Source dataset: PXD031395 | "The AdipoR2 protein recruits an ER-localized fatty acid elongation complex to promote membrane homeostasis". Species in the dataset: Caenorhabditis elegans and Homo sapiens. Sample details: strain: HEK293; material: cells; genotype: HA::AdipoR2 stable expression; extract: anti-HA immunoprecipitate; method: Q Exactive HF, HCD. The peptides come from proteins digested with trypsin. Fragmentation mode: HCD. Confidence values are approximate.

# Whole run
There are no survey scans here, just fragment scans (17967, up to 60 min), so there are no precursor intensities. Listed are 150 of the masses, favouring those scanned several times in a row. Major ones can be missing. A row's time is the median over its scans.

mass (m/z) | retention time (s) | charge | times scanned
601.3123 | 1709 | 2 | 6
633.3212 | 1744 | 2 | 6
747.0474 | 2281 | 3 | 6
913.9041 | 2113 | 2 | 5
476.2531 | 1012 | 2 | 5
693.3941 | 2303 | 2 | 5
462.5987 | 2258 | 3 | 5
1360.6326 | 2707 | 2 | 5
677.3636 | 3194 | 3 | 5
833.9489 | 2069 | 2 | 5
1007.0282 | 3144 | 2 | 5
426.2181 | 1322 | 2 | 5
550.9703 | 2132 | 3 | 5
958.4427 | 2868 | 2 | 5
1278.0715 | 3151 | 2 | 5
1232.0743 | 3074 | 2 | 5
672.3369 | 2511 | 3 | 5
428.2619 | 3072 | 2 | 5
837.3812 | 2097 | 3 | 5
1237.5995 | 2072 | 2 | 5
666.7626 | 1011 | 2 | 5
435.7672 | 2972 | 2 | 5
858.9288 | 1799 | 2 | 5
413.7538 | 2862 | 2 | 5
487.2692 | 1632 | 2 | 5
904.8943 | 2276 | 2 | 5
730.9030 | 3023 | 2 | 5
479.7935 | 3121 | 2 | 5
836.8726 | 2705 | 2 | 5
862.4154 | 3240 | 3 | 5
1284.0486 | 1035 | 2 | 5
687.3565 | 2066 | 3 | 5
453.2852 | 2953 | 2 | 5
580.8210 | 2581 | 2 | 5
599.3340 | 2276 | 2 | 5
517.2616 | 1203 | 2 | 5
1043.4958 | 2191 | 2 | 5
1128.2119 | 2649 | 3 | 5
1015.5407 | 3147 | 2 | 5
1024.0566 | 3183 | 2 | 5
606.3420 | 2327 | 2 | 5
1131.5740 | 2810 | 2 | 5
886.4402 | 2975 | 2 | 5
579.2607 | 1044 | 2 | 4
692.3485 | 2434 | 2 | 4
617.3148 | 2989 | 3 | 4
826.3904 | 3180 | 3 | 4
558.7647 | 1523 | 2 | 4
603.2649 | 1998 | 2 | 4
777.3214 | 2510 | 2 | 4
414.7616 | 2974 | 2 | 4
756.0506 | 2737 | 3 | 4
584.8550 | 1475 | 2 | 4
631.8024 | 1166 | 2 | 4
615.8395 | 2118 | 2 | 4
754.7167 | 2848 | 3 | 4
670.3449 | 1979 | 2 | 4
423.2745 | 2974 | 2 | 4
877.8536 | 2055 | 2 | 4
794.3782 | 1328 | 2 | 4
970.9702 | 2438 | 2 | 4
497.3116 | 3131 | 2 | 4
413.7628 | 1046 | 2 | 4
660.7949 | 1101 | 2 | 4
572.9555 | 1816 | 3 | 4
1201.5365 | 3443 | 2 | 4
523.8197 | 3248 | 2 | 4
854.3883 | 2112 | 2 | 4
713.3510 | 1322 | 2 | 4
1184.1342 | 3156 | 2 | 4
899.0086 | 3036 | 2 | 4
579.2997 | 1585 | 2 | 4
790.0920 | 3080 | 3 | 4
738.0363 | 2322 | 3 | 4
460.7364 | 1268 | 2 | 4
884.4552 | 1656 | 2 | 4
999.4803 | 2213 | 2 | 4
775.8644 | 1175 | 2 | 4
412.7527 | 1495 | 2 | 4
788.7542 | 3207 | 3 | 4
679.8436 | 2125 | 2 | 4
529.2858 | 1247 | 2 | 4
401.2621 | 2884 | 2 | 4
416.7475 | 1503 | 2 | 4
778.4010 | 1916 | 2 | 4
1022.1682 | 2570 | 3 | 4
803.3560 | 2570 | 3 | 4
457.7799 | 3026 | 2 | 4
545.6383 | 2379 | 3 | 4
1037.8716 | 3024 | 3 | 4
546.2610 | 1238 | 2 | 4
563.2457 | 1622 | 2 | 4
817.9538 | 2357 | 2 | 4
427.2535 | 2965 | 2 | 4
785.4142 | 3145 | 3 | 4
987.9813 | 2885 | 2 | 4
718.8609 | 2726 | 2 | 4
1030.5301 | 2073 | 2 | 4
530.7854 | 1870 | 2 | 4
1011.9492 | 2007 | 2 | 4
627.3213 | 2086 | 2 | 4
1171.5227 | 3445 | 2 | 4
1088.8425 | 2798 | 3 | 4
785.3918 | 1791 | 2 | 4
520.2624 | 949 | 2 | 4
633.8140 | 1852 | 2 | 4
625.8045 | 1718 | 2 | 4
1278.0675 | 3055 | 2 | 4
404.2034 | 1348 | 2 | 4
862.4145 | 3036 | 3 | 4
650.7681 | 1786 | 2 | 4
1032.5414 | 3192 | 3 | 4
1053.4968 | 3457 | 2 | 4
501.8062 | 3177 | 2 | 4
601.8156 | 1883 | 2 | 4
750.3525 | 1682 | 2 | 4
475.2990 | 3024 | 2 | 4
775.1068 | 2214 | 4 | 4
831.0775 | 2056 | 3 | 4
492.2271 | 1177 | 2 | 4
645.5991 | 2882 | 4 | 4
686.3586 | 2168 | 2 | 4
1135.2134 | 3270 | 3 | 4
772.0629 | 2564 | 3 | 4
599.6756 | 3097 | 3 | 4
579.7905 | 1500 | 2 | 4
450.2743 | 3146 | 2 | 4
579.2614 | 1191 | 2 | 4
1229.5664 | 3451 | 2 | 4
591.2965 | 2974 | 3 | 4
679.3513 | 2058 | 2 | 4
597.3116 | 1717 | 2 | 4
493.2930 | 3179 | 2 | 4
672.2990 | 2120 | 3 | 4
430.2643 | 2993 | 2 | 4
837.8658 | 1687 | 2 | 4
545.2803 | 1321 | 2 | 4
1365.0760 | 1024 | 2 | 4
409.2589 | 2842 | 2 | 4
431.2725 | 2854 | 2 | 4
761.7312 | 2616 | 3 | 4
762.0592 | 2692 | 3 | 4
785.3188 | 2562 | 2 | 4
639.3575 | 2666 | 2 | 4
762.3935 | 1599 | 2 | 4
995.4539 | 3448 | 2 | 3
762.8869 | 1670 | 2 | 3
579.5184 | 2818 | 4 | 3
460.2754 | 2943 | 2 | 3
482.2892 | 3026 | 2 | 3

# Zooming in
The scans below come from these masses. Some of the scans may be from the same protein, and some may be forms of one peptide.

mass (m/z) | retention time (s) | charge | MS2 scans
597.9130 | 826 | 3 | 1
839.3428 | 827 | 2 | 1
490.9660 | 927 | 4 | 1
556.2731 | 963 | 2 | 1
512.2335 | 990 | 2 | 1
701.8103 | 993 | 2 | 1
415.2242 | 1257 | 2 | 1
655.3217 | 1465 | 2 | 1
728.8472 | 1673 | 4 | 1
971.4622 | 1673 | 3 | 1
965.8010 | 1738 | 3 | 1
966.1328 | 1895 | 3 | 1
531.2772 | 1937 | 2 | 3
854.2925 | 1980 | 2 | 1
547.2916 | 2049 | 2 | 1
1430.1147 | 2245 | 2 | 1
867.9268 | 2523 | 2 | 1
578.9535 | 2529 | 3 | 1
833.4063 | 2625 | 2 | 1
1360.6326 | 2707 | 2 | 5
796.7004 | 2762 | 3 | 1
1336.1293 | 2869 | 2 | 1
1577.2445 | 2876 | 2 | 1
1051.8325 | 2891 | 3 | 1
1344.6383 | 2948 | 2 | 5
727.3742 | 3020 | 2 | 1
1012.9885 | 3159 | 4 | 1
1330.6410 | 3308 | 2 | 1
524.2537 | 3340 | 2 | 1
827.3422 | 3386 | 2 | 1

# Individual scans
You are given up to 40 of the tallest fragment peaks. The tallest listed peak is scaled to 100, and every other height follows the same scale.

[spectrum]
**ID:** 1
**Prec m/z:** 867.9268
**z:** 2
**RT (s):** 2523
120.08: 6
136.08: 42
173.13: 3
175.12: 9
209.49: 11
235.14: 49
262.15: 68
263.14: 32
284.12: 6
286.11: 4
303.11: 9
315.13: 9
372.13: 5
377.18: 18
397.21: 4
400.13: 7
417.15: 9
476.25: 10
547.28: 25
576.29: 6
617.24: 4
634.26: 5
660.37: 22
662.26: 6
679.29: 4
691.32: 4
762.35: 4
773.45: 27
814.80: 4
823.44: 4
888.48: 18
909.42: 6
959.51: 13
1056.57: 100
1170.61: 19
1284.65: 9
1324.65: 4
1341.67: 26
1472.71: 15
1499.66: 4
Annotation:
175.12  y1
262.15  y2
377.18  y3
476.25  y4
547.28  y5
660.37  y6
773.45  y7
888.48  y8
959.51  y9
1056.57  y10
1170.61  y11
1284.65  y12
1341.67  y13
1472.71  y14
263.14  b2
679.29  b6
1324.65  y13-NH3
662.26  b6-NH3
235.14  a2
284.12  int PAD
286.11  int GNN
303.11  int MGN
397.21  int PADL
417.15  int MGNN
136.08  immonium Y
Sequence: YVMGNNPADLLAVDSR [99%]

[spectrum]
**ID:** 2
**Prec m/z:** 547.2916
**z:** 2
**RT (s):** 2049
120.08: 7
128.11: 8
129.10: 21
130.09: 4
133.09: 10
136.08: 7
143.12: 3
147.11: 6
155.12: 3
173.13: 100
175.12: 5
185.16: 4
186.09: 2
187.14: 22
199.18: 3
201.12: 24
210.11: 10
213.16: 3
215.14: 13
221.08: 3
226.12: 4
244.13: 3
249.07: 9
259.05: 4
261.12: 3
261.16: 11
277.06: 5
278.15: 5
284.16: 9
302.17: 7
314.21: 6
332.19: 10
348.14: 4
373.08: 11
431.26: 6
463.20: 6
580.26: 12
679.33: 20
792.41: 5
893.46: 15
Annotation:
147.11  y1
261.16  y2
332.19  y3
431.26  y4
580.26  y5
679.33  y6
792.41  y7
893.46  y8
201.12  b2
302.17  b3
129.10  y1-H2O
130.09  y1-NH3
244.13  y2-NH3
284.16  b3-H2O
173.13  a2
185.16  int IV-CO
186.09  int AN
187.14  int TI-CO
213.16  int IV
215.14  int TI
221.08  int VC[Methylthio]-CO
249.07  int VC[Methylthio]
314.21  int VTI
348.14  int VC[Methylthio]V
463.20  int TIVC[Methylthio]
Sequence: TVTIVC[Methylthio]VANK [99%]

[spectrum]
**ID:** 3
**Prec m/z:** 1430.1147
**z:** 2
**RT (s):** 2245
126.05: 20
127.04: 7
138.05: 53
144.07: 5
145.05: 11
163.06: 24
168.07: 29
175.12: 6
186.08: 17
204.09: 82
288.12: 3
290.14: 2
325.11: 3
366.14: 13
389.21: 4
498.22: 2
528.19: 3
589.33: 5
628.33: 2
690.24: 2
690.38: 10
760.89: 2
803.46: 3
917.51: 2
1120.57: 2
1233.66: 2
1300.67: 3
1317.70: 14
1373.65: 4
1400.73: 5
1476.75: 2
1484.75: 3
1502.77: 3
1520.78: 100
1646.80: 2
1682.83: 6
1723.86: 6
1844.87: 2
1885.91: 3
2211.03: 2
Annotation:
175.12  y1
290.14  y2
389.21  y3
589.33  y5
690.38  y6
803.46  y7
917.51  y8
288.12  b3
628.33  b6
498.22  b5-NH3
138.05  HexNAc fragment oxonium
144.07  HexNAc fragment oxonium
168.07  HexNAc-2H2O oxonium
186.08  HexNAc-H2O oxonium
204.09  HexNAc oxonium
366.14  HexHexNAc oxonium
528.19  Hex2HexNAc oxonium
760.89  Y1(2+)
1317.70  Y0
1520.78  Y1
1723.86  Y2
1885.91  Y3
Sequence: TGEIN[Glycan:HexNAc2Hex7]ITSIVDR selected as M+1 [90%]

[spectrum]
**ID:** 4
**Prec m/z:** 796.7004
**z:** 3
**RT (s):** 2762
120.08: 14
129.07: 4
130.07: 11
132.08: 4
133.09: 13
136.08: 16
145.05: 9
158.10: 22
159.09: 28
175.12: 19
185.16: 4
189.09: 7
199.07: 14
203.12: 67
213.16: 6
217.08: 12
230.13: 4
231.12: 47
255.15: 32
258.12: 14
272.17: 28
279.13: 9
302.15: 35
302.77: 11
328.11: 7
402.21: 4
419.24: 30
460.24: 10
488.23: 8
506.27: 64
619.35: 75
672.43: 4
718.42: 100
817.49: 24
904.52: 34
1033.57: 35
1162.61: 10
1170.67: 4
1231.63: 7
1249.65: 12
Annotation:
175.12  y1
272.17  y2
419.24  y3
506.27  y4
619.35  y5
718.42  y6
817.49  y7
904.52  y8
1033.57  y9
1162.61  y10
1249.65  y11
231.12  b2
302.15  b3
488.23  b4
255.15  y2-NH3
402.21  y3-NH3
1231.63  y11-H2O
203.12  a2
460.24  a4
185.16  int VL-CO
189.09  int SE-CO
199.07  int SE-H2O
213.16  int VL
217.08  int SE
230.13  int AW-CO
258.12  int AW
120.08  immonium F
159.09  immonium W
Sequence: MVAWSSSENM[Oxidation]SEESVVLSFPR [99%]

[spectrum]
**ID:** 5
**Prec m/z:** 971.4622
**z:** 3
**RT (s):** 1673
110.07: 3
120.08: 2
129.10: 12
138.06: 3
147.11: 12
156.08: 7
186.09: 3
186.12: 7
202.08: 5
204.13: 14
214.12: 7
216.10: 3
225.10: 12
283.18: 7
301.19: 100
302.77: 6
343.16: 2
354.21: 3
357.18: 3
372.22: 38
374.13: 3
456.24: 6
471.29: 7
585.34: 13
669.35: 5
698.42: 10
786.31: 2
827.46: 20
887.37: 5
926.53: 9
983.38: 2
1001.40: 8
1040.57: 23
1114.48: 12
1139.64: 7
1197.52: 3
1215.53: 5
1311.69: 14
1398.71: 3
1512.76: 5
Annotation:
147.11  y1
204.13  y2
301.19  y3
372.22  y4
471.29  y5
585.34  y6
698.42  y7
827.46  y8
926.53  y9
1040.57  y10
1139.64  y11
1311.69  y13
1398.71  y14
1512.76  y15
786.31  b6
1001.40  b8
1114.48  b9
1215.53  b10
887.37  b16(2+)
129.10  y1-H2O
186.12  y2-H2O
283.18  y3-H2O
354.21  y4-H2O
983.38  b8-H2O
1197.52  b10-H2O
225.10  a2
186.09  int GQ
202.08  int NS
214.12  int VN
216.10  int SQ
343.16  int NVE
357.18  int EIN
374.13  int NSGD
456.24  int NVEI
110.07  immonium H
Sequence: N[Deamidated]HKEEM[Oxidation]SQLTGQNSGDVNVEINVAPGK [60%]; N[Deamidated]H[Oxidation]KEEMSQLTGQNSGDVNVEINVAPGK [5%]
Too few site-determining ions to place the modification firmly.

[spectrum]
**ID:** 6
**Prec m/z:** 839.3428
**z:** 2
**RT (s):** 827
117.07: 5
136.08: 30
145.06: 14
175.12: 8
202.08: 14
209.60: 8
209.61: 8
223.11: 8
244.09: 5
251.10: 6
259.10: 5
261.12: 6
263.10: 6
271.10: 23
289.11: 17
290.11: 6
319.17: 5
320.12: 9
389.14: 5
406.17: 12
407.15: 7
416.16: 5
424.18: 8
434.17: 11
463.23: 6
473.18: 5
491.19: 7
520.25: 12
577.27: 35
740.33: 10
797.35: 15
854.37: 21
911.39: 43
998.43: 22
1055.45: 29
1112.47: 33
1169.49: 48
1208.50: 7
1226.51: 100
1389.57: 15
Annotation:
175.12  y1
319.17  y3
463.23  y5
520.25  y6
577.27  y7
740.33  y8
797.35  y9
854.37  y10
911.39  y11
998.43  y12
1055.45  y13
1112.47  y14
1169.49  y15
1226.51  y16
1389.57  y17
145.06  b2
202.08  b3
289.11  b4
1208.50  y16-H2O
271.10  b4-H2O
434.17  b5-H2O
491.19  b6-H2O
117.07  a2
261.12  a4
223.11  int SY-CO
251.10  int SY
259.10  int GGGS
136.08  immonium Y
Sequence: SGGSYGGGGSGGGYGGGSGSR [99%]

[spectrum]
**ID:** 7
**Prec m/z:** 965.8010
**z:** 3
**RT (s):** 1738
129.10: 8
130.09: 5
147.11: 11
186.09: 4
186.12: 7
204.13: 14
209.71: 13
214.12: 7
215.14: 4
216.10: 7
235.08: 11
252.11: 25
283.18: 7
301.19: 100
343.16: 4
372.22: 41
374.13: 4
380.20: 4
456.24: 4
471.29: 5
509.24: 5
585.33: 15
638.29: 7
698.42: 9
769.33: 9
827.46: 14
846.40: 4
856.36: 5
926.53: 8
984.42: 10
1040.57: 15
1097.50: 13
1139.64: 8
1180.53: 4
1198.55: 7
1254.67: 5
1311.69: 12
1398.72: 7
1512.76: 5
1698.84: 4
Annotation:
147.11  y1
204.13  y2
301.19  y3
372.22  y4
471.29  y5
585.33  y6
698.42  y7
827.46  y8
926.53  y9
1040.57  y10
1139.64  y11
1254.67  y12
1311.69  y13
1398.72  y14
1512.76  y15
252.11  b2
380.20  b3
509.24  b4
638.29  b5
769.33  b6
856.36  b7
984.42  b8
1097.50  b9
1198.55  b10
129.10  y1-H2O
130.09  y1-NH3
186.12  y2-H2O
283.18  y3-H2O
235.08  b2-NH3
1180.53  b10-H2O
186.09  int GQ
214.12  int VN
215.14  int LT
216.10  int SQ
343.16  int NVE
374.13  int NSGD
456.24  int NVEI
Sequence: NHKEEMSQLTGQNSGDVNVEINVAPGK [99%]

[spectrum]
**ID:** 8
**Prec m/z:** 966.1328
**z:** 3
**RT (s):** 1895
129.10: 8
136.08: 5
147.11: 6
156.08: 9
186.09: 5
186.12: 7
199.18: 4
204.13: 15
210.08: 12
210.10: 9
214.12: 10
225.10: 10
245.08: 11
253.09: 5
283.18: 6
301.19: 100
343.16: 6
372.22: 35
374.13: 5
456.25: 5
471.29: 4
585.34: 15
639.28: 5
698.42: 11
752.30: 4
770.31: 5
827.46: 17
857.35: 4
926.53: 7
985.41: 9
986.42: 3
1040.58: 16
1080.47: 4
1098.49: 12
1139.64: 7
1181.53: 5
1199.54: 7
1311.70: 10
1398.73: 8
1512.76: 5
Against scan 7, this peptide measures about 1.00 Da heavier. The peaks in common include scan 7's y7, y8, y9, y10, y11, y13, y14 and y15. Shifted by that mass: scan 7's b5 to 639.28, b6 to 770.31, b7 to 857.35, b8 to 985.41, b9 to 1098.49.
Annotation:
147.11  y1
204.13  y2
301.19  y3
372.22  y4
471.29  y5
585.34  y6
698.42  y7
827.46  y8
926.53  y9
1040.58  y10
1139.64  y11
1311.70  y13
1398.73  y14
1512.76  y15
253.09  b2
639.28  b5
770.31  b6
857.35  b7
985.41  b8
1098.49  b9
1199.54  b10
129.10  y1-H2O
186.12  y2-H2O
283.18  y3-H2O
752.30  b6-H2O
1181.53  b10-H2O
225.10  a2
186.09  int GQ
214.12  int VN
343.16  int NVE
374.13  int NSGD
456.25  int NVEI
Sequence: N[Deamidated]HKEEMSQLTGQNSGDVNVEINVAPGK [85%]

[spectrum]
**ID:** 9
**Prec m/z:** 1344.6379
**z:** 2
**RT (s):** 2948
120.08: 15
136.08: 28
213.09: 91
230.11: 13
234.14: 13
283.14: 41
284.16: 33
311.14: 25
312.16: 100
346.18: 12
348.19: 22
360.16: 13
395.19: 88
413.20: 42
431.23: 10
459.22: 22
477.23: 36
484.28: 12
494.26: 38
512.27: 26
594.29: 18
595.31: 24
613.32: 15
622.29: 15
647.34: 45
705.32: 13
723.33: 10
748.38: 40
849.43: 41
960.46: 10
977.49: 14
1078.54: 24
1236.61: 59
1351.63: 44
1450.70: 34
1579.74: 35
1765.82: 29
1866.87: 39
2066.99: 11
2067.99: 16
Annotation:
234.14  y2
348.19  y3
477.23  y4
647.34  y6
748.38  y7
849.43  y8
977.49  y9
1078.54  y10
1236.61  y12
1351.63  y13
1450.70  y14
1579.74  y15
1765.82  y16
1866.87  y17
2066.99  y19
311.14  b2
622.29  b5
723.33  b6
459.22  y4-H2O
960.46  y9-NH3
705.32  b6-H2O
283.14  a2
594.29  a5
213.09  int PD
230.11  int TQ
312.16  int PDV
360.16  int FPD
413.20  int PDVT
512.27  int PDVTV
613.32  int PDVTVT
120.08  immonium F
136.08  immonium Y
2067.99  y19 M+1
Sequence: YFPDVTVTWEVDGTTQTTGIENSK [99%]

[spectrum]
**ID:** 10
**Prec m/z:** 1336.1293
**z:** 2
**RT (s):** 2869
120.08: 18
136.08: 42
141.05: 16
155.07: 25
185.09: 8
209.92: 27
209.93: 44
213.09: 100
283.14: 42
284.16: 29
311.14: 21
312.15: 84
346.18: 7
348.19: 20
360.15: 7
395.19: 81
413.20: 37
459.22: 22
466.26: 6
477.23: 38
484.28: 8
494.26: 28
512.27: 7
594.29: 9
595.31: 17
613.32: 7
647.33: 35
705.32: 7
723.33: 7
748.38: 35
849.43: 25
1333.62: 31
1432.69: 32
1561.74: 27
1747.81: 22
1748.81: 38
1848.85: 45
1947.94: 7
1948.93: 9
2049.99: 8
Annotation:
348.19  y3
477.23  y4
647.33  y6
748.38  y7
849.43  y8
1748.81  y16
311.14  b2
723.33  b6
459.22  y4-H2O
705.32  b6-H2O
283.14  a2
312.15  int PDV
360.15  int FPD
413.20  int PDVT
512.27  int PDVTV
613.32  int PDVTVT
120.08  immonium F
136.08  immonium Y
Sequence: YFPDVTVTWEVDGTTQ[Ammonia-loss]TTGIENSK [25%]

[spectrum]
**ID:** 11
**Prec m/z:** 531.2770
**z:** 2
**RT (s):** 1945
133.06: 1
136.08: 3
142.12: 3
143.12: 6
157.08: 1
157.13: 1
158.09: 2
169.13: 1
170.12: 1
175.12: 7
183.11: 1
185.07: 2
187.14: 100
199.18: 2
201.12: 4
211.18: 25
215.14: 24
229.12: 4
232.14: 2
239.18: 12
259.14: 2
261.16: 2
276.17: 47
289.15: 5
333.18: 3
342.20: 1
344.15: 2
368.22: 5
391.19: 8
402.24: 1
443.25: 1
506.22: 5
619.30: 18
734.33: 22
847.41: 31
Annotation:
175.12  y1
276.17  y2
391.19  y3
506.22  y4
619.30  y5
734.33  y6
847.41  y7
215.14  b2
443.25  b4
158.09  y1-NH3
259.14  y2-NH3
187.14  a2
201.12  int LD-CO
229.12  int LD
342.20  int LLD
344.15  int DID
Sequence: TLLDIDN[Deamidated]TR [99%]

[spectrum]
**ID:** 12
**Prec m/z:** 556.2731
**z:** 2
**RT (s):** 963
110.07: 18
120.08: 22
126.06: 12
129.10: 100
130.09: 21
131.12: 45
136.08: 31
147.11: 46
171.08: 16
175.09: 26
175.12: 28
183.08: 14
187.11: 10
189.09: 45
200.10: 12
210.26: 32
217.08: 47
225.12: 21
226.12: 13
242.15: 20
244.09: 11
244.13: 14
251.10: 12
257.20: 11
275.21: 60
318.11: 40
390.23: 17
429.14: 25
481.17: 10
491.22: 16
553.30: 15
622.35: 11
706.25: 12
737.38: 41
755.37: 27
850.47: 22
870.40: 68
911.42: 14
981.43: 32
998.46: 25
Annotation:
147.11  y1
275.21  y2
390.23  y3
553.30  y4
755.37  y5
870.40  y6
998.46  y7
242.15  b2
129.10  y1-H2O
130.09  y1-NH3
257.20  y2-H2O
981.43  y7-NH3
491.22  y7-NH3(2+)
225.12  b2-NH3
481.17  int DW[Oxidation]Y
136.08  immonium Y
Sequence: IQDW[Oxidation]YDKK [90%]

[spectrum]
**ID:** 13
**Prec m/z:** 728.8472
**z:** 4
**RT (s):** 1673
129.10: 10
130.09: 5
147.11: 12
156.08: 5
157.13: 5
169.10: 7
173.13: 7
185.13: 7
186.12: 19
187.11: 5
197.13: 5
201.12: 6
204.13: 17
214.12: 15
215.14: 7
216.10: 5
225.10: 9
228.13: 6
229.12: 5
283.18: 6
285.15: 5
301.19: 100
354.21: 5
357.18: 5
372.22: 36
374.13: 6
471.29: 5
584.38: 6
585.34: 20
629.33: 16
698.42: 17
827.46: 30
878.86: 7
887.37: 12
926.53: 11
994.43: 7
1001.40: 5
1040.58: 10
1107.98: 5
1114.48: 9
Compared with scan 8, the neutral mass is about 15.98 Da heavier. Shared peaks include scan 8's y3, y4, y5, y6, y7, y8, y9 and y10. Moved by the same mass: scan 8's b8 to 1001.40, b9 to 1114.48.
Annotation:
147.11  y1
204.13  y2
301.19  y3
372.22  y4
471.29  y5
585.34  y6
698.42  y7
827.46  y8
926.53  y9
1040.58  y10
1001.40  b8
1114.48  b9
887.37  b16(2+)
1107.98  b20(2+)
129.10  y1-H2O
130.09  y1-NH3
186.12  y2-H2O
187.11  y2-NH3
283.18  y3-H2O
354.21  y4-H2O
878.86  b16-NH3(2+)
225.10  a2
169.10  int AP
197.13  int LT-H2O
201.12  int VE-CO
214.12  int VN
215.14  int LT
216.10  int SQ
228.13  int IN
229.12  int VE
285.15  int NVA
357.18  int EIN
374.13  int NSGD
Sequence: N[Deamidated]HKEEM[Oxidation]SQLTGQNSGDVNVEINVAPGK [70%]; NHKEEM[Oxidation]SQ[Deamidated]LTGQNSGDVNVEINVAPGK [15%]; N[Deamidated]H[Oxidation]KEEMSQLTGQNSGDVNVEINVAPGK [5%]
Too few site-determining ions to place the modification firmly.

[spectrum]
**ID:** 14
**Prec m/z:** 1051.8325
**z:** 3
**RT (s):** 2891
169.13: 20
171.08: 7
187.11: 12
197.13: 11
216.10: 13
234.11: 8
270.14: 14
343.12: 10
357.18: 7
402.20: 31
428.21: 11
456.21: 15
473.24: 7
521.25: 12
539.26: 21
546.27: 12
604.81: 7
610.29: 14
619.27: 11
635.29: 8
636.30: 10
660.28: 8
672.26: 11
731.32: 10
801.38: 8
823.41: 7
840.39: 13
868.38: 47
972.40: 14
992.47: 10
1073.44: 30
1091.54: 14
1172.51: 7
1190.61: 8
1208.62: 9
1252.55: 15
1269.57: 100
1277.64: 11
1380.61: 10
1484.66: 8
Annotation:
234.11  y2
402.20  y4
539.26  y5
610.29  y6
823.41  y8
972.40  y9
1073.44  y10
1172.51  y11
1269.57  y12
635.29  y12(2+)
1484.66  y14
216.10  b2
473.24  b5
636.30  b6
1208.62  b12
521.25  y5-H2O
1252.55  y12-NH3
1380.61  y13-NH3
343.12  b4-NH3
456.21  b5-NH3
619.27  b6-NH3
992.47  b10-H2O
1091.54  b11-H2O
1190.61  b12-H2O
1277.64  b13-H2O
169.13  int PV-CO
187.11  int SV
197.13  int PV
270.14  int PAT
660.28  int PVTC[Methylthio]NV
Sequence: QSSGLYSLSSVVSVTSSSQPVTC[Methylthio]NVAHPATN [90%]

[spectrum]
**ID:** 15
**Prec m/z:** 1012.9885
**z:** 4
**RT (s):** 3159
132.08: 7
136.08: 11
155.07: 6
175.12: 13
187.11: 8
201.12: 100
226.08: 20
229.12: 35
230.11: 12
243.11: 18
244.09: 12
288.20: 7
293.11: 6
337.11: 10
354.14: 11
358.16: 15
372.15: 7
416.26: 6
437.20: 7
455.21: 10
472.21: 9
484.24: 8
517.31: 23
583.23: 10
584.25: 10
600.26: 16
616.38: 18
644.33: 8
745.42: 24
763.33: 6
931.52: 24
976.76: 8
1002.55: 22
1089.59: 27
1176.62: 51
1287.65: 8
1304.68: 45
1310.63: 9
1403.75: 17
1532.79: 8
Annotation:
175.12  y1
288.20  y2
416.26  y3
517.31  y4
616.38  y5
745.42  y6
931.52  y7
1002.55  y8
1089.59  y9
1176.62  y10
1304.68  y11
1403.75  y12
1532.79  y13
229.12  b2
358.16  b3
472.21  b4
600.26  b5
763.33  b6
1287.65  y11-NH3
644.33  y11-NH3(2+)
583.23  b5-NH3
201.12  a2
187.11  int VS
226.08  int EN-H2O
230.11  int TQ
243.11  int NQ
244.09  int EN
293.11  int YE
354.14  int ENQ-H2O
372.15  int ENQ
136.08  immonium Y
Sequence: DIENQYETQITQIEHEVSSSGQEVQSSAK[Carboxymethyl]EVTQLR [75%]

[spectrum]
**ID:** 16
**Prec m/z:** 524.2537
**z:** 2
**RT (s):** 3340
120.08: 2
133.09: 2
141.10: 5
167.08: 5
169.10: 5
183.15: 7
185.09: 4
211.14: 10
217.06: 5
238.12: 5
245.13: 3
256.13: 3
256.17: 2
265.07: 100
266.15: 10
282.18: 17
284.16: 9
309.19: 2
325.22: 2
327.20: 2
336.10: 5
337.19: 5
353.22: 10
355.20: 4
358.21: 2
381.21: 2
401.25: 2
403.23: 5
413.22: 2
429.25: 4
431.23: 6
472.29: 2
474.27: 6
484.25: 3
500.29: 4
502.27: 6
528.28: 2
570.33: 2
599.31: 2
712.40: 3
Annotation:
265.07  y2
336.10  y3
169.10  b2
256.13  b3
355.20  b4
502.27  b5
599.31  b6
712.40  b7
238.12  b3-H2O
337.19  b4-H2O
484.25  b5-H2O
141.10  a2
327.20  a4
474.27  a5
167.08  int PS-H2O
183.15  int PL-CO
185.09  int PS
211.14  int PL
245.13  int FP
266.15  int PSV-H2O
282.18  int PLA
284.16  int PSV
358.21  int FPL
429.25  int FPLA
431.23  int PSVF
528.28  int PSVFP
120.08  immonium F
Sequence: APSVFPLAPC[Methylthio] [99%]

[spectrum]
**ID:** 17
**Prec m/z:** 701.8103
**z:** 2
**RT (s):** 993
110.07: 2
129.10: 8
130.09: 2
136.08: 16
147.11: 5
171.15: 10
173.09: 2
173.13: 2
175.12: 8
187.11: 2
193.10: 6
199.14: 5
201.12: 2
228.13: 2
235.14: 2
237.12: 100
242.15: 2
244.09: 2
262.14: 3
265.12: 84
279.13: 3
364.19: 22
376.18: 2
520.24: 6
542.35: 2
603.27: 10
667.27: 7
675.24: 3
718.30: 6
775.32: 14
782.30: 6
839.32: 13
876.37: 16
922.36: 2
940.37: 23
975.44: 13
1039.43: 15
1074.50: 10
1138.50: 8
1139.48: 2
Annotation:
147.11  y1
262.14  y2
376.18  y3
520.24  y5
667.27  y6
782.30  y7
839.32  y8
940.37  y9
1039.43  y10
1138.50  y11
265.12  b2
364.19  b3
129.10  y1-H2O
130.09  y1-NH3
603.27  y6-CH4SO
718.30  y7-CH4SO
775.32  y8-CH4SO
876.37  y9-CH4SO
922.36  y9-H2O
975.44  y10-CH4SO
1074.50  y11-CH4SO
237.12  a2
171.15  int VV-CO
173.13  int VT-CO
199.14  int VV
201.12  int VT
136.08  immonium Y
Sequence: TYVVTGN[Deamidated]M[Oxidation]GSNDK [99%]

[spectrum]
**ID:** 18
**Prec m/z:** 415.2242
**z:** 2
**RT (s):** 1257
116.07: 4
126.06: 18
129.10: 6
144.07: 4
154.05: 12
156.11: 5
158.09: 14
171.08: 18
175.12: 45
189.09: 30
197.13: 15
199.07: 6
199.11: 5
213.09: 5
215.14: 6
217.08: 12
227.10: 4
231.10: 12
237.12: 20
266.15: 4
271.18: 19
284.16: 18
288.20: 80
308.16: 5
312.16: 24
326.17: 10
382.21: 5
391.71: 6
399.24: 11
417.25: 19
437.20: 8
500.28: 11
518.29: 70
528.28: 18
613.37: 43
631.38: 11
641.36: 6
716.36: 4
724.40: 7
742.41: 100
Annotation:
175.12  y1
288.20  y2
417.25  y3
518.29  y4
631.38  y5
199.07  b2
312.16  b3
158.09  y1-NH3
271.18  y2-NH3
399.24  y3-H2O
500.28  y4-H2O
613.37  y5-H2O
171.08  a2
284.16  a3
197.13  int LT-H2O
213.09  int TE-H2O
215.14  int LT
231.10  int TE
Sequence: [Gln->pyro-Glu]-QSLTELR [99%]

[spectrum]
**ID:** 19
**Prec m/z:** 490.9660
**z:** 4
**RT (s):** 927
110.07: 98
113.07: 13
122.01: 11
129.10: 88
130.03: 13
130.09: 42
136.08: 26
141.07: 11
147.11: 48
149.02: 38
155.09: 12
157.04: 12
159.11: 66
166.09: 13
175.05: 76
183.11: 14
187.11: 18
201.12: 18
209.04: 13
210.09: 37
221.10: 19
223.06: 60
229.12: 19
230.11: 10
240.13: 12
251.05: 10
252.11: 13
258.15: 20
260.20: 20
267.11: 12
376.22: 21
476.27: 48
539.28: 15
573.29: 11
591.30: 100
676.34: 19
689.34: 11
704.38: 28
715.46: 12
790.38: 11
Annotation:
147.11  y1
376.22  y3
539.28  y4
676.34  y5
790.38  y6
689.34  y11(2+)
251.05  b2
129.10  y1-H2O
130.09  y1-NH3
258.15  y2-NH3
223.06  a2
110.07  immonium H
136.08  immonium Y
Sequence: TC[Methylthio]SVM[Oxidation]HEALHNHYTQK [85%]

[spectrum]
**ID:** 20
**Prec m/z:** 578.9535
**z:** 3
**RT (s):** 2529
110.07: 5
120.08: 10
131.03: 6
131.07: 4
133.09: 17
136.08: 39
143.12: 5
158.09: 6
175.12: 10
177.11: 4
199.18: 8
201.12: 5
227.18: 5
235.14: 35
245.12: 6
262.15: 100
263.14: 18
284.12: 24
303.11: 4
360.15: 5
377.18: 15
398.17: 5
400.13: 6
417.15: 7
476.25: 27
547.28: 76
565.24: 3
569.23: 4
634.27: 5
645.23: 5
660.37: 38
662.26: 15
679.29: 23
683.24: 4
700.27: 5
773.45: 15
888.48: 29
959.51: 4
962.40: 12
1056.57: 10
The same neutral mass as scan 1, in a different charge state and at about the same time. Recurring here: that scan's y3, y4, y5, y6, y7, y8, y9 and y10.
Annotation:
175.12  y1
262.15  y2
377.18  y3
476.25  y4
547.28  y5
660.37  y6
773.45  y7
888.48  y8
959.51  y9
1056.57  y10
263.14  b2
565.24  b5
679.29  b6
962.40  b9
158.09  y1-NH3
360.15  y3-NH3
245.12  b2-H2O
662.26  b6-NH3
235.14  a2
199.18  int LL-CO
227.18  int LL
284.12  int PAD
303.11  int MGN
398.17  int NPAD
417.15  int MGNN
136.08  immonium Y
Sequence: YVMGNNPADLLAVDSR [99%]

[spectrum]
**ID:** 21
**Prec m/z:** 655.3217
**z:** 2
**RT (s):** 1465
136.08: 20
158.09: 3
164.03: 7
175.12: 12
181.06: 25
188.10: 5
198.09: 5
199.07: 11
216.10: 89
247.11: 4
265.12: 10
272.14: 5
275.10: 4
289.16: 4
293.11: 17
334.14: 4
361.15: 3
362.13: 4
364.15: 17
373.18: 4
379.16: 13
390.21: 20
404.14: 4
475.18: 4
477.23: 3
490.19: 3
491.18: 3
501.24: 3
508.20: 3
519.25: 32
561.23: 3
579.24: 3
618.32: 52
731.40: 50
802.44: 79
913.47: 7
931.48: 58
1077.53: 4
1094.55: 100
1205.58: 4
Annotation:
175.12  y1
289.16  y2
390.21  y3
519.25  y4
618.32  y5
731.40  y6
802.44  y7
931.48  y8
1094.55  y9
216.10  b2
379.16  b3
508.20  b4
579.24  b5
158.09  y1-NH3
272.14  y2-NH3
373.18  y3-NH3
501.24  y4-H2O
913.47  y8-H2O
1077.53  y9-NH3
1205.58  y10-NH3
198.09  b2-H2O
199.07  b2-NH3
361.15  b3-H2O
362.13  b3-NH3
490.19  b4-H2O
491.18  b4-NH3
561.23  b5-H2O
188.10  a2
265.12  int YE-CO
275.10  int YE-H2O
293.11  int YE
364.15  int YEA
477.23  int YEAL
136.08  immonium Y
Sequence: SQYEALVETNR [99%]

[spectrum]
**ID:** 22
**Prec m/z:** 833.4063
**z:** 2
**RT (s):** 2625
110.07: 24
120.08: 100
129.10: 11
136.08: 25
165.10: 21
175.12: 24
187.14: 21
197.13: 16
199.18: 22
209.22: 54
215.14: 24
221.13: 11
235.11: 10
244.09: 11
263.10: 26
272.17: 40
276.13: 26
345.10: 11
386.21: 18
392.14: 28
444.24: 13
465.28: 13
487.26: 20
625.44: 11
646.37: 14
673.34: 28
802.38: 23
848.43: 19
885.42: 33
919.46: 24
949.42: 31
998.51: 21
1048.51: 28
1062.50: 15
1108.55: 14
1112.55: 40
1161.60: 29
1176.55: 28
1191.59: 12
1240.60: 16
Annotation:
175.12  y1
272.17  y2
386.21  y3
487.26  y4
673.34  y5
802.38  y6
949.42  y7
1062.50  y8
1176.55  y9
215.14  b2
885.42  y7-CH4SO
998.51  y8-CH4SO
1112.55  y9-CH4SO
1240.60  y10-CH4SO
197.13  b2-H2O
187.14  a2
276.13  int FQ
120.08  immonium F
Sequence: LTFQNLM[Oxidation]EWTNPR [75%]

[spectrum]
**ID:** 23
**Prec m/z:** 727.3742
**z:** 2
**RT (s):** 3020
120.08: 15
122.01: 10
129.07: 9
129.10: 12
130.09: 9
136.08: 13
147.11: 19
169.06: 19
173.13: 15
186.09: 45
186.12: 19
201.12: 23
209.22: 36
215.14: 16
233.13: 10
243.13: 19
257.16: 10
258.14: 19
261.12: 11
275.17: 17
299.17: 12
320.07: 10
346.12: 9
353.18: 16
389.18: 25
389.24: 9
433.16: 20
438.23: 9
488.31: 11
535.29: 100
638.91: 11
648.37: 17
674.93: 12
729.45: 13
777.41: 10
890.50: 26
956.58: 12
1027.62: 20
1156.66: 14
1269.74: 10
Annotation:
147.11  y1
275.17  y2
438.23  y3
535.29  y4
648.37  y5
777.41  y6
890.50  y7
201.12  b2
129.10  y1-H2O
130.09  y1-NH3
257.16  y2-H2O
258.14  y2-NH3
433.16  b4-H2O
173.13  a2
215.14  int TI
233.13  int PY-CO
243.13  int LE
261.12  int PY
389.18  int PYQ
136.08  immonium Y
Sequence: LSC[Methylthio]TILEIPYQK [99%]
Likely co-fragmented peptide: GQLEANLLQVLEK (2+), giving b2 186.09, b3 299.17, y3 389.24, y4 488.31, y6 729.45, y8 956.58, y9 1027.62, y10 1156.66, y11 1269.74

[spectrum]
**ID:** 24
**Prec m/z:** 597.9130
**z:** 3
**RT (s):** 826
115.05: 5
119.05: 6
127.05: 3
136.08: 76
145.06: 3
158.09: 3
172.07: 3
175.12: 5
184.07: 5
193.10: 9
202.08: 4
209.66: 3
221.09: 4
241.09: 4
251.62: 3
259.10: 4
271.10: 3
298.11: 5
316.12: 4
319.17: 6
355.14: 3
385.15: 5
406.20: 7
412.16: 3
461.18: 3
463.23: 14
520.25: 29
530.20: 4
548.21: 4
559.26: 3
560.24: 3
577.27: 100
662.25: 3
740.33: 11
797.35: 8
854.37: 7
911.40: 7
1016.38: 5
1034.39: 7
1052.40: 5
Relative to scan 6, the neutral mass is about 114.05 Da heavier. Recurring here: scan 6's y3, y5, y6, y7, y8, y9, y10 and y11. Moved by the same mass: scan 6's b2 to 259.10 (b4 here), b3 to 316.12 (b5 here).
Annotation:
175.12  y1
319.17  y3
406.20  y4
463.23  y5
520.25  y6
577.27  y7
740.33  y8
797.35  y9
854.37  y10
911.40  y11
115.05  b2
202.08  b3
259.10  b4
316.12  b5
1052.40  b15
158.09  y1-NH3
251.62  y6-H2O(2+)
559.26  y7-H2O
560.24  y7-NH3
184.07  b3-H2O
241.09  b4-H2O
298.11  b5-H2O
385.15  b6-H2O
548.21  b7-H2O
662.25  b9-H2O
1034.39  b15-H2O
127.05  int GS-H2O
145.06  int GS
172.07  int GGG
193.10  int YG-CO
221.09  int YG
136.08  immonium Y
Sequence: GGSGGSYGGGGSGGGYGGGSGSR [99%]

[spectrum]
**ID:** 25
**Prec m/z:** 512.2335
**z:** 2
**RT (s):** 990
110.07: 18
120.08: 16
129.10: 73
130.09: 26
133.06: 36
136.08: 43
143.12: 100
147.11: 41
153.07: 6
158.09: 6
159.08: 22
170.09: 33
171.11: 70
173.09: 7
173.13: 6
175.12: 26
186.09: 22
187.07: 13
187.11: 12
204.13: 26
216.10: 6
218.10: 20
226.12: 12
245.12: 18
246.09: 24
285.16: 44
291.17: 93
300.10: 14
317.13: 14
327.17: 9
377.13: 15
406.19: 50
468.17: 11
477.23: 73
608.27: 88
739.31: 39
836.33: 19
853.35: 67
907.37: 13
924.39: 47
Annotation:
147.11  y1
204.13  y2
291.17  y3
406.19  y4
477.23  y5
608.27  y6
739.31  y7
853.35  y8
924.39  y9
171.11  b2
285.16  b3
129.10  y1-H2O
130.09  y1-NH3
187.11  y2-NH3
836.33  y8-NH3
907.37  y9-NH3
143.12  a2
158.09  int AN-CO
159.08  int AD-CO
186.09  int AN
187.07  int AD
218.10  int NM-CO
246.09  int NM
317.13  int ANM
377.13  int NMM
Sequence: VANMMADSGK [99%]

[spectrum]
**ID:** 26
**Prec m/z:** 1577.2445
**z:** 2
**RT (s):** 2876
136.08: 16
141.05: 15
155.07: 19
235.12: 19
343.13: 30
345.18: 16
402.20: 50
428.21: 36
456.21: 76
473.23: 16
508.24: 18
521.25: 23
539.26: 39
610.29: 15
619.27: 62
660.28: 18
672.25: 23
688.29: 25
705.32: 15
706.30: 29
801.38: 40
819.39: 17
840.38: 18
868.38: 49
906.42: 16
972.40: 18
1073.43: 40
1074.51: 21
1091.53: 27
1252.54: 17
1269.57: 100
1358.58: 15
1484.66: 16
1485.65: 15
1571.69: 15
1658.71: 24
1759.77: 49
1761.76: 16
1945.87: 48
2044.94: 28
The same neutral mass as scan 14, at another charge and at about the same time. Recurring here: scan 14's b5, y4, y5, y6, y9, y10, y12 and y14.
Annotation:
402.20  y4
539.26  y5
610.29  y6
972.40  y9
1073.43  y10
1269.57  y12
1484.66  y14
1571.69  y15
1658.71  y16
1759.77  y17
1945.87  y19
2044.94  y20
473.23  b5
521.25  y5-H2O
1252.54  y12-NH3
343.13  b4-NH3
456.21  b5-NH3
619.27  b6-NH3
705.32  b7-H2O
706.30  b7-NH3
819.39  b8-NH3
906.42  b9-NH3
1091.53  b11-H2O
235.12  int HP
345.18  int SSGL
660.28  int PVTC[Methylthio]NV
136.08  immonium Y
Sequence: QSSGLYSLSSVVSVTSSSQPVTC[Methylthio]NVAHPATN [90%]

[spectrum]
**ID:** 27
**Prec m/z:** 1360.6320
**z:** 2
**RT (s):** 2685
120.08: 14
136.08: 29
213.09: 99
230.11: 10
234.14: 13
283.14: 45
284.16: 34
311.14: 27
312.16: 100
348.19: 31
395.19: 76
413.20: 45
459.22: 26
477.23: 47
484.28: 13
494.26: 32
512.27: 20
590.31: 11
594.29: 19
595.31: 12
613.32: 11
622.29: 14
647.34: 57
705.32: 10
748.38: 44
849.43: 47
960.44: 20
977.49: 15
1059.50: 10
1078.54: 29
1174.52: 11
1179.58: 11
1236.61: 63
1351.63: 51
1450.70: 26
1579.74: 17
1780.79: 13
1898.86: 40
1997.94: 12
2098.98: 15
Against scan 9, this peptide measures about 31.99 Da heavier. Recurring here: that scan's y7, y8, y9, y10, y12, y13, y14 and y15. Shifted by that mass: that scan's y17 to 1898.86, y19 to 2098.98.
Annotation:
234.14  y2
348.19  y3
477.23  y4
590.31  y5
647.34  y6
748.38  y7
849.43  y8
977.49  y9
1078.54  y10
1179.58  y11
1236.61  y12
1351.63  y13
1450.70  y14
1579.74  y15
1898.86  y17
1997.94  y18
2098.98  y19
311.14  b2
622.29  b5
459.22  y4-H2O
1780.79  y16-NH3
705.32  b6-H2O
283.14  a2
594.29  a5
213.09  int PD
230.11  int TQ
312.16  int PDV
413.20  int PDVT
512.27  int PDVTV
613.32  int PDVTVT
120.08  immonium F
136.08  immonium Y
Sequence: YFPDVTVTW[Dioxidation]EVDGTTQTTGIENSK [90%]

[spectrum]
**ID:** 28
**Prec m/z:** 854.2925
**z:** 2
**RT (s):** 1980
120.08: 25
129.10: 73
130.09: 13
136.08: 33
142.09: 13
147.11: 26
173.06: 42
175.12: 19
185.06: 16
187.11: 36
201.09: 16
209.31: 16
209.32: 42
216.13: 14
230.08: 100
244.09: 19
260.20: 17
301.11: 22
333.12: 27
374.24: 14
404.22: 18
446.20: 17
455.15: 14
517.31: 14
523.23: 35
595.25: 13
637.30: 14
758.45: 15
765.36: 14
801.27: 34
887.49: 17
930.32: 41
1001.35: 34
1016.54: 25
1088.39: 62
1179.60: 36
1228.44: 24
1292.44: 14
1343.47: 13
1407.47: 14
Annotation:
147.11  y1
260.20  y2
374.24  y3
523.23  y4
801.27  y6
930.32  y7
1001.35  y8
1088.39  y9
1292.44  y11
1407.47  y12
173.06  b2
230.08  b3
301.11  b4
129.10  y1-H2O
130.09  y1-NH3
1228.44  y11-CH4SO
1343.47  y12-CH4SO
455.15  b6-H2O
201.09  int AE
244.09  int GAD
Sequence: DGGADGM[Oxidation]SAEC[Methylthio]EC[Methylthio]NIK [99%]

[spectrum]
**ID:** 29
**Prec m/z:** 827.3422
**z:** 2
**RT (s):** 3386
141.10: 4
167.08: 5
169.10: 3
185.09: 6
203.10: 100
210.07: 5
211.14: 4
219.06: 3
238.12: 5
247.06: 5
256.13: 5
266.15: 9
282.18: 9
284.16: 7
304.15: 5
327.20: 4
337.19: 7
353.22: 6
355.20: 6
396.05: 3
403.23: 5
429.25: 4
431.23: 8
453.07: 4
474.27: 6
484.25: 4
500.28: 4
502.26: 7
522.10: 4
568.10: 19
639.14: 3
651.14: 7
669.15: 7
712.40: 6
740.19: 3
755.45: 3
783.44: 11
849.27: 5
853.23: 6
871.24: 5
Compared with scan 16, this peptide measures about 606.18 Da heavier. Recurring here: that scan's b2, b3, b4, b5 and b7. Moved by the same mass: that scan's y2 to 871.24 (y8 here).
Annotation:
203.10  y2
304.15  y3
871.24  y8
169.10  b2
256.13  b3
355.20  b4
502.26  b5
712.40  b7
783.44  b8
185.09  y2-H2O
853.23  y8-H2O
238.12  b3-H2O
337.19  b4-H2O
484.25  b5-H2O
141.10  a2
327.20  a4
474.27  a5
755.45  a8
211.14  int PL
219.06  int PC[Methylthio]-CO
247.06  int PC[Methylthio]
266.15  int PSV-H2O
282.18  int PLA
284.16  int PSV
396.05  int PC[Methylthio]C[Methylthio]
429.25  int FPLA
431.23  int PSVF
453.07  int PC[Methylthio]C[Methylthio]G
568.10  int PC[Methylthio]C[Methylthio]GD
669.15  int PC[Methylthio]C[Methylthio]GDT
Sequence: APSVFPLAPC[Methylthio]C[Methylthio]GDTPS [99%]

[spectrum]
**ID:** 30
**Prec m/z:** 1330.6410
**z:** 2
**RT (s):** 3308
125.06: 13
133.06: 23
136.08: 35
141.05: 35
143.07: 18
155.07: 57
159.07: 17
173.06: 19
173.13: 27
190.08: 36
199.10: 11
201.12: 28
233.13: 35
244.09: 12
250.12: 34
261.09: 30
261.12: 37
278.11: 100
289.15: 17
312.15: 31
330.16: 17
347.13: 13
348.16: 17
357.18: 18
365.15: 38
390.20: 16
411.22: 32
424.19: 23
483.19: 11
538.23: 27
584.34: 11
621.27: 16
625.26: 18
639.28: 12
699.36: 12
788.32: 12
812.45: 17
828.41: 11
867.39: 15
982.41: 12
Annotation:
133.06  y1
190.08  y2
289.15  y3
390.20  y4
278.11  b2
365.15  b3
625.26  b5
788.32  b6
173.06  y2-NH3
699.36  y7-H2O
812.45  y8-H2O
261.09  b2-NH3
347.13  b3-H2O
250.12  a2
173.13  int TV-CO
201.12  int TV
233.13  int PY-CO
244.09  int DQ
261.12  int PY
312.15  int TID-H2O
330.16  int TID
348.16  int YSP
357.18  int DQI
424.19  int PYY
538.23  int PYYN
639.28  int PYYNT
136.08  immonium Y
Sequence: NYSPYYNTIDDLKDQIVDLTVGN [90%]

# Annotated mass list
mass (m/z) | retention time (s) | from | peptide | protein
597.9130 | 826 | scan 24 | GGSGGSYGGGGSGGGYGGGSGSR | KRT9 (or a close relative), a contaminant
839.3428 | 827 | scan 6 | SGGSYGGGGSGGGYGGGSGSR | KRT9 (or a close relative), a contaminant
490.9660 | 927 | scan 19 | TC[Methylthio]SVM[Oxidation]HEALHNHYTQK | -
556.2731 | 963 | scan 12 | IQDW[Oxidation]YDKK | KRT9 (or a close relative), a contaminant
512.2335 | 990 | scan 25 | VANMMADSGK | PLBD1
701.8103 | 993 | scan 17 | TYVVTGN[Deamidated]M[Oxidation]GSNDK | DSG1, a contaminant
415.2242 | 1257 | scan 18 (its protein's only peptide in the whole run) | [Gln->pyro-Glu]-QSLTELR | pik-1 (rests on one peptide)
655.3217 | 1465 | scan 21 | SQYEALVETNR | KRT31 (or a close relative), a contaminant
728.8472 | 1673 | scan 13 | N[Deamidated]HKEEM[Oxidation]SQLTGQNSGDVNVEINVAPGK (site uncertain) | KRT9 (or a close relative), a contaminant
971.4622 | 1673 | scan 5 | N[Deamidated]HKEEM[Oxidation]SQLTGQNSGDVNVEINVAPGK (uncertain) | KRT9 (or a close relative), a contaminant, if the peptide is right
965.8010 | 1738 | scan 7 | NHKEEMSQLTGQNSGDVNVEINVAPGK | KRT9 (or a close relative), a contaminant
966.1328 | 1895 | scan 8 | N[Deamidated]HKEEMSQLTGQNSGDVNVEINVAPGK | KRT9 (or a close relative), a contaminant
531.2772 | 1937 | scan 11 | TLLDIDN[Deamidated]TR | KRT9 (or a close relative), a contaminant
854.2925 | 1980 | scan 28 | DGGADGM[Oxidation]SAEC[Methylthio]EC[Methylthio]NIK | DSG1, a contaminant
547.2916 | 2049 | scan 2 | TVTIVC[Methylthio]VANK | -
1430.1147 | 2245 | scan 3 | TGEIN[Glycan:HexNAc2Hex7]ITSIVDR selected as M+1 | DSG1, a contaminant
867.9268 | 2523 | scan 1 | YVMGNNPADLLAVDSR | DSG1, a contaminant
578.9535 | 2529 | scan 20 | YVMGNNPADLLAVDSR | DSG1, a contaminant
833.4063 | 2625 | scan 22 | LTFQNLM[Oxidation]EWTNPR (uncertain) | SERPINB7, if the peptide is right
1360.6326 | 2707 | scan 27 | YFPDVTVTW[Dioxidation]EVDGTTQTTGIENSK | -
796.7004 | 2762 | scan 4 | MVAWSSSENM[Oxidation]SEESVVLSFPR | SERPINB12
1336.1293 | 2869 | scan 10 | YFPDVTVTWEVDGTTQ[Ammonia-loss]TTGIENSK (only a guess) | -
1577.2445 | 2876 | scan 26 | QSSGLYSLSSVVSVTSSSQPVTC[Methylthio]NVAHPATN | -
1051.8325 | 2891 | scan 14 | QSSGLYSLSSVVSVTSSSQPVTC[Methylthio]NVAHPATN | -
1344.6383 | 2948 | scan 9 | YFPDVTVTWEVDGTTQTTGIENSK | -
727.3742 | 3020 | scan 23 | LSC[Methylthio]TILEIPYQK | SERPINA12
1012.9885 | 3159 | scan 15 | DIENQYETQITQIEHEVSSSGQEVQSSAK[Carboxymethyl]EVTQLR (uncertain) | KRT9 (or a close relative), a contaminant, if the peptide is right
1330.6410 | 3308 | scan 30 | NYSPYYNTIDDLKDQIVDLTVGN | KRT9 (or a close relative), a contaminant
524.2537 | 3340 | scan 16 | APSVFPLAPC[Methylthio] | -
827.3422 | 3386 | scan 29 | APSVFPLAPC[Methylthio]C[Methylthio]GDTPS | -

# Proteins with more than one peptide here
- Scans 1, 3, 17, 20 and 28: 4 peptides of Desmoglein-1 (DSG1, Q02413), a common contaminant. These scans cover residues 106-117, 243-258, 391-403 and 423-438 of its 1049 residues.
- Scans 6, 7, 8, 11, 12, 13, 24 and 30: 6 peptides of Keratin, type I cytoskeletal 9 (KRT9, P35527), a common contaminant. These scans cover residues 185-192, 200-222, 225-233, 291-317 and 491-513 of its 623 residues. Scans 5 and 15 may belong here too.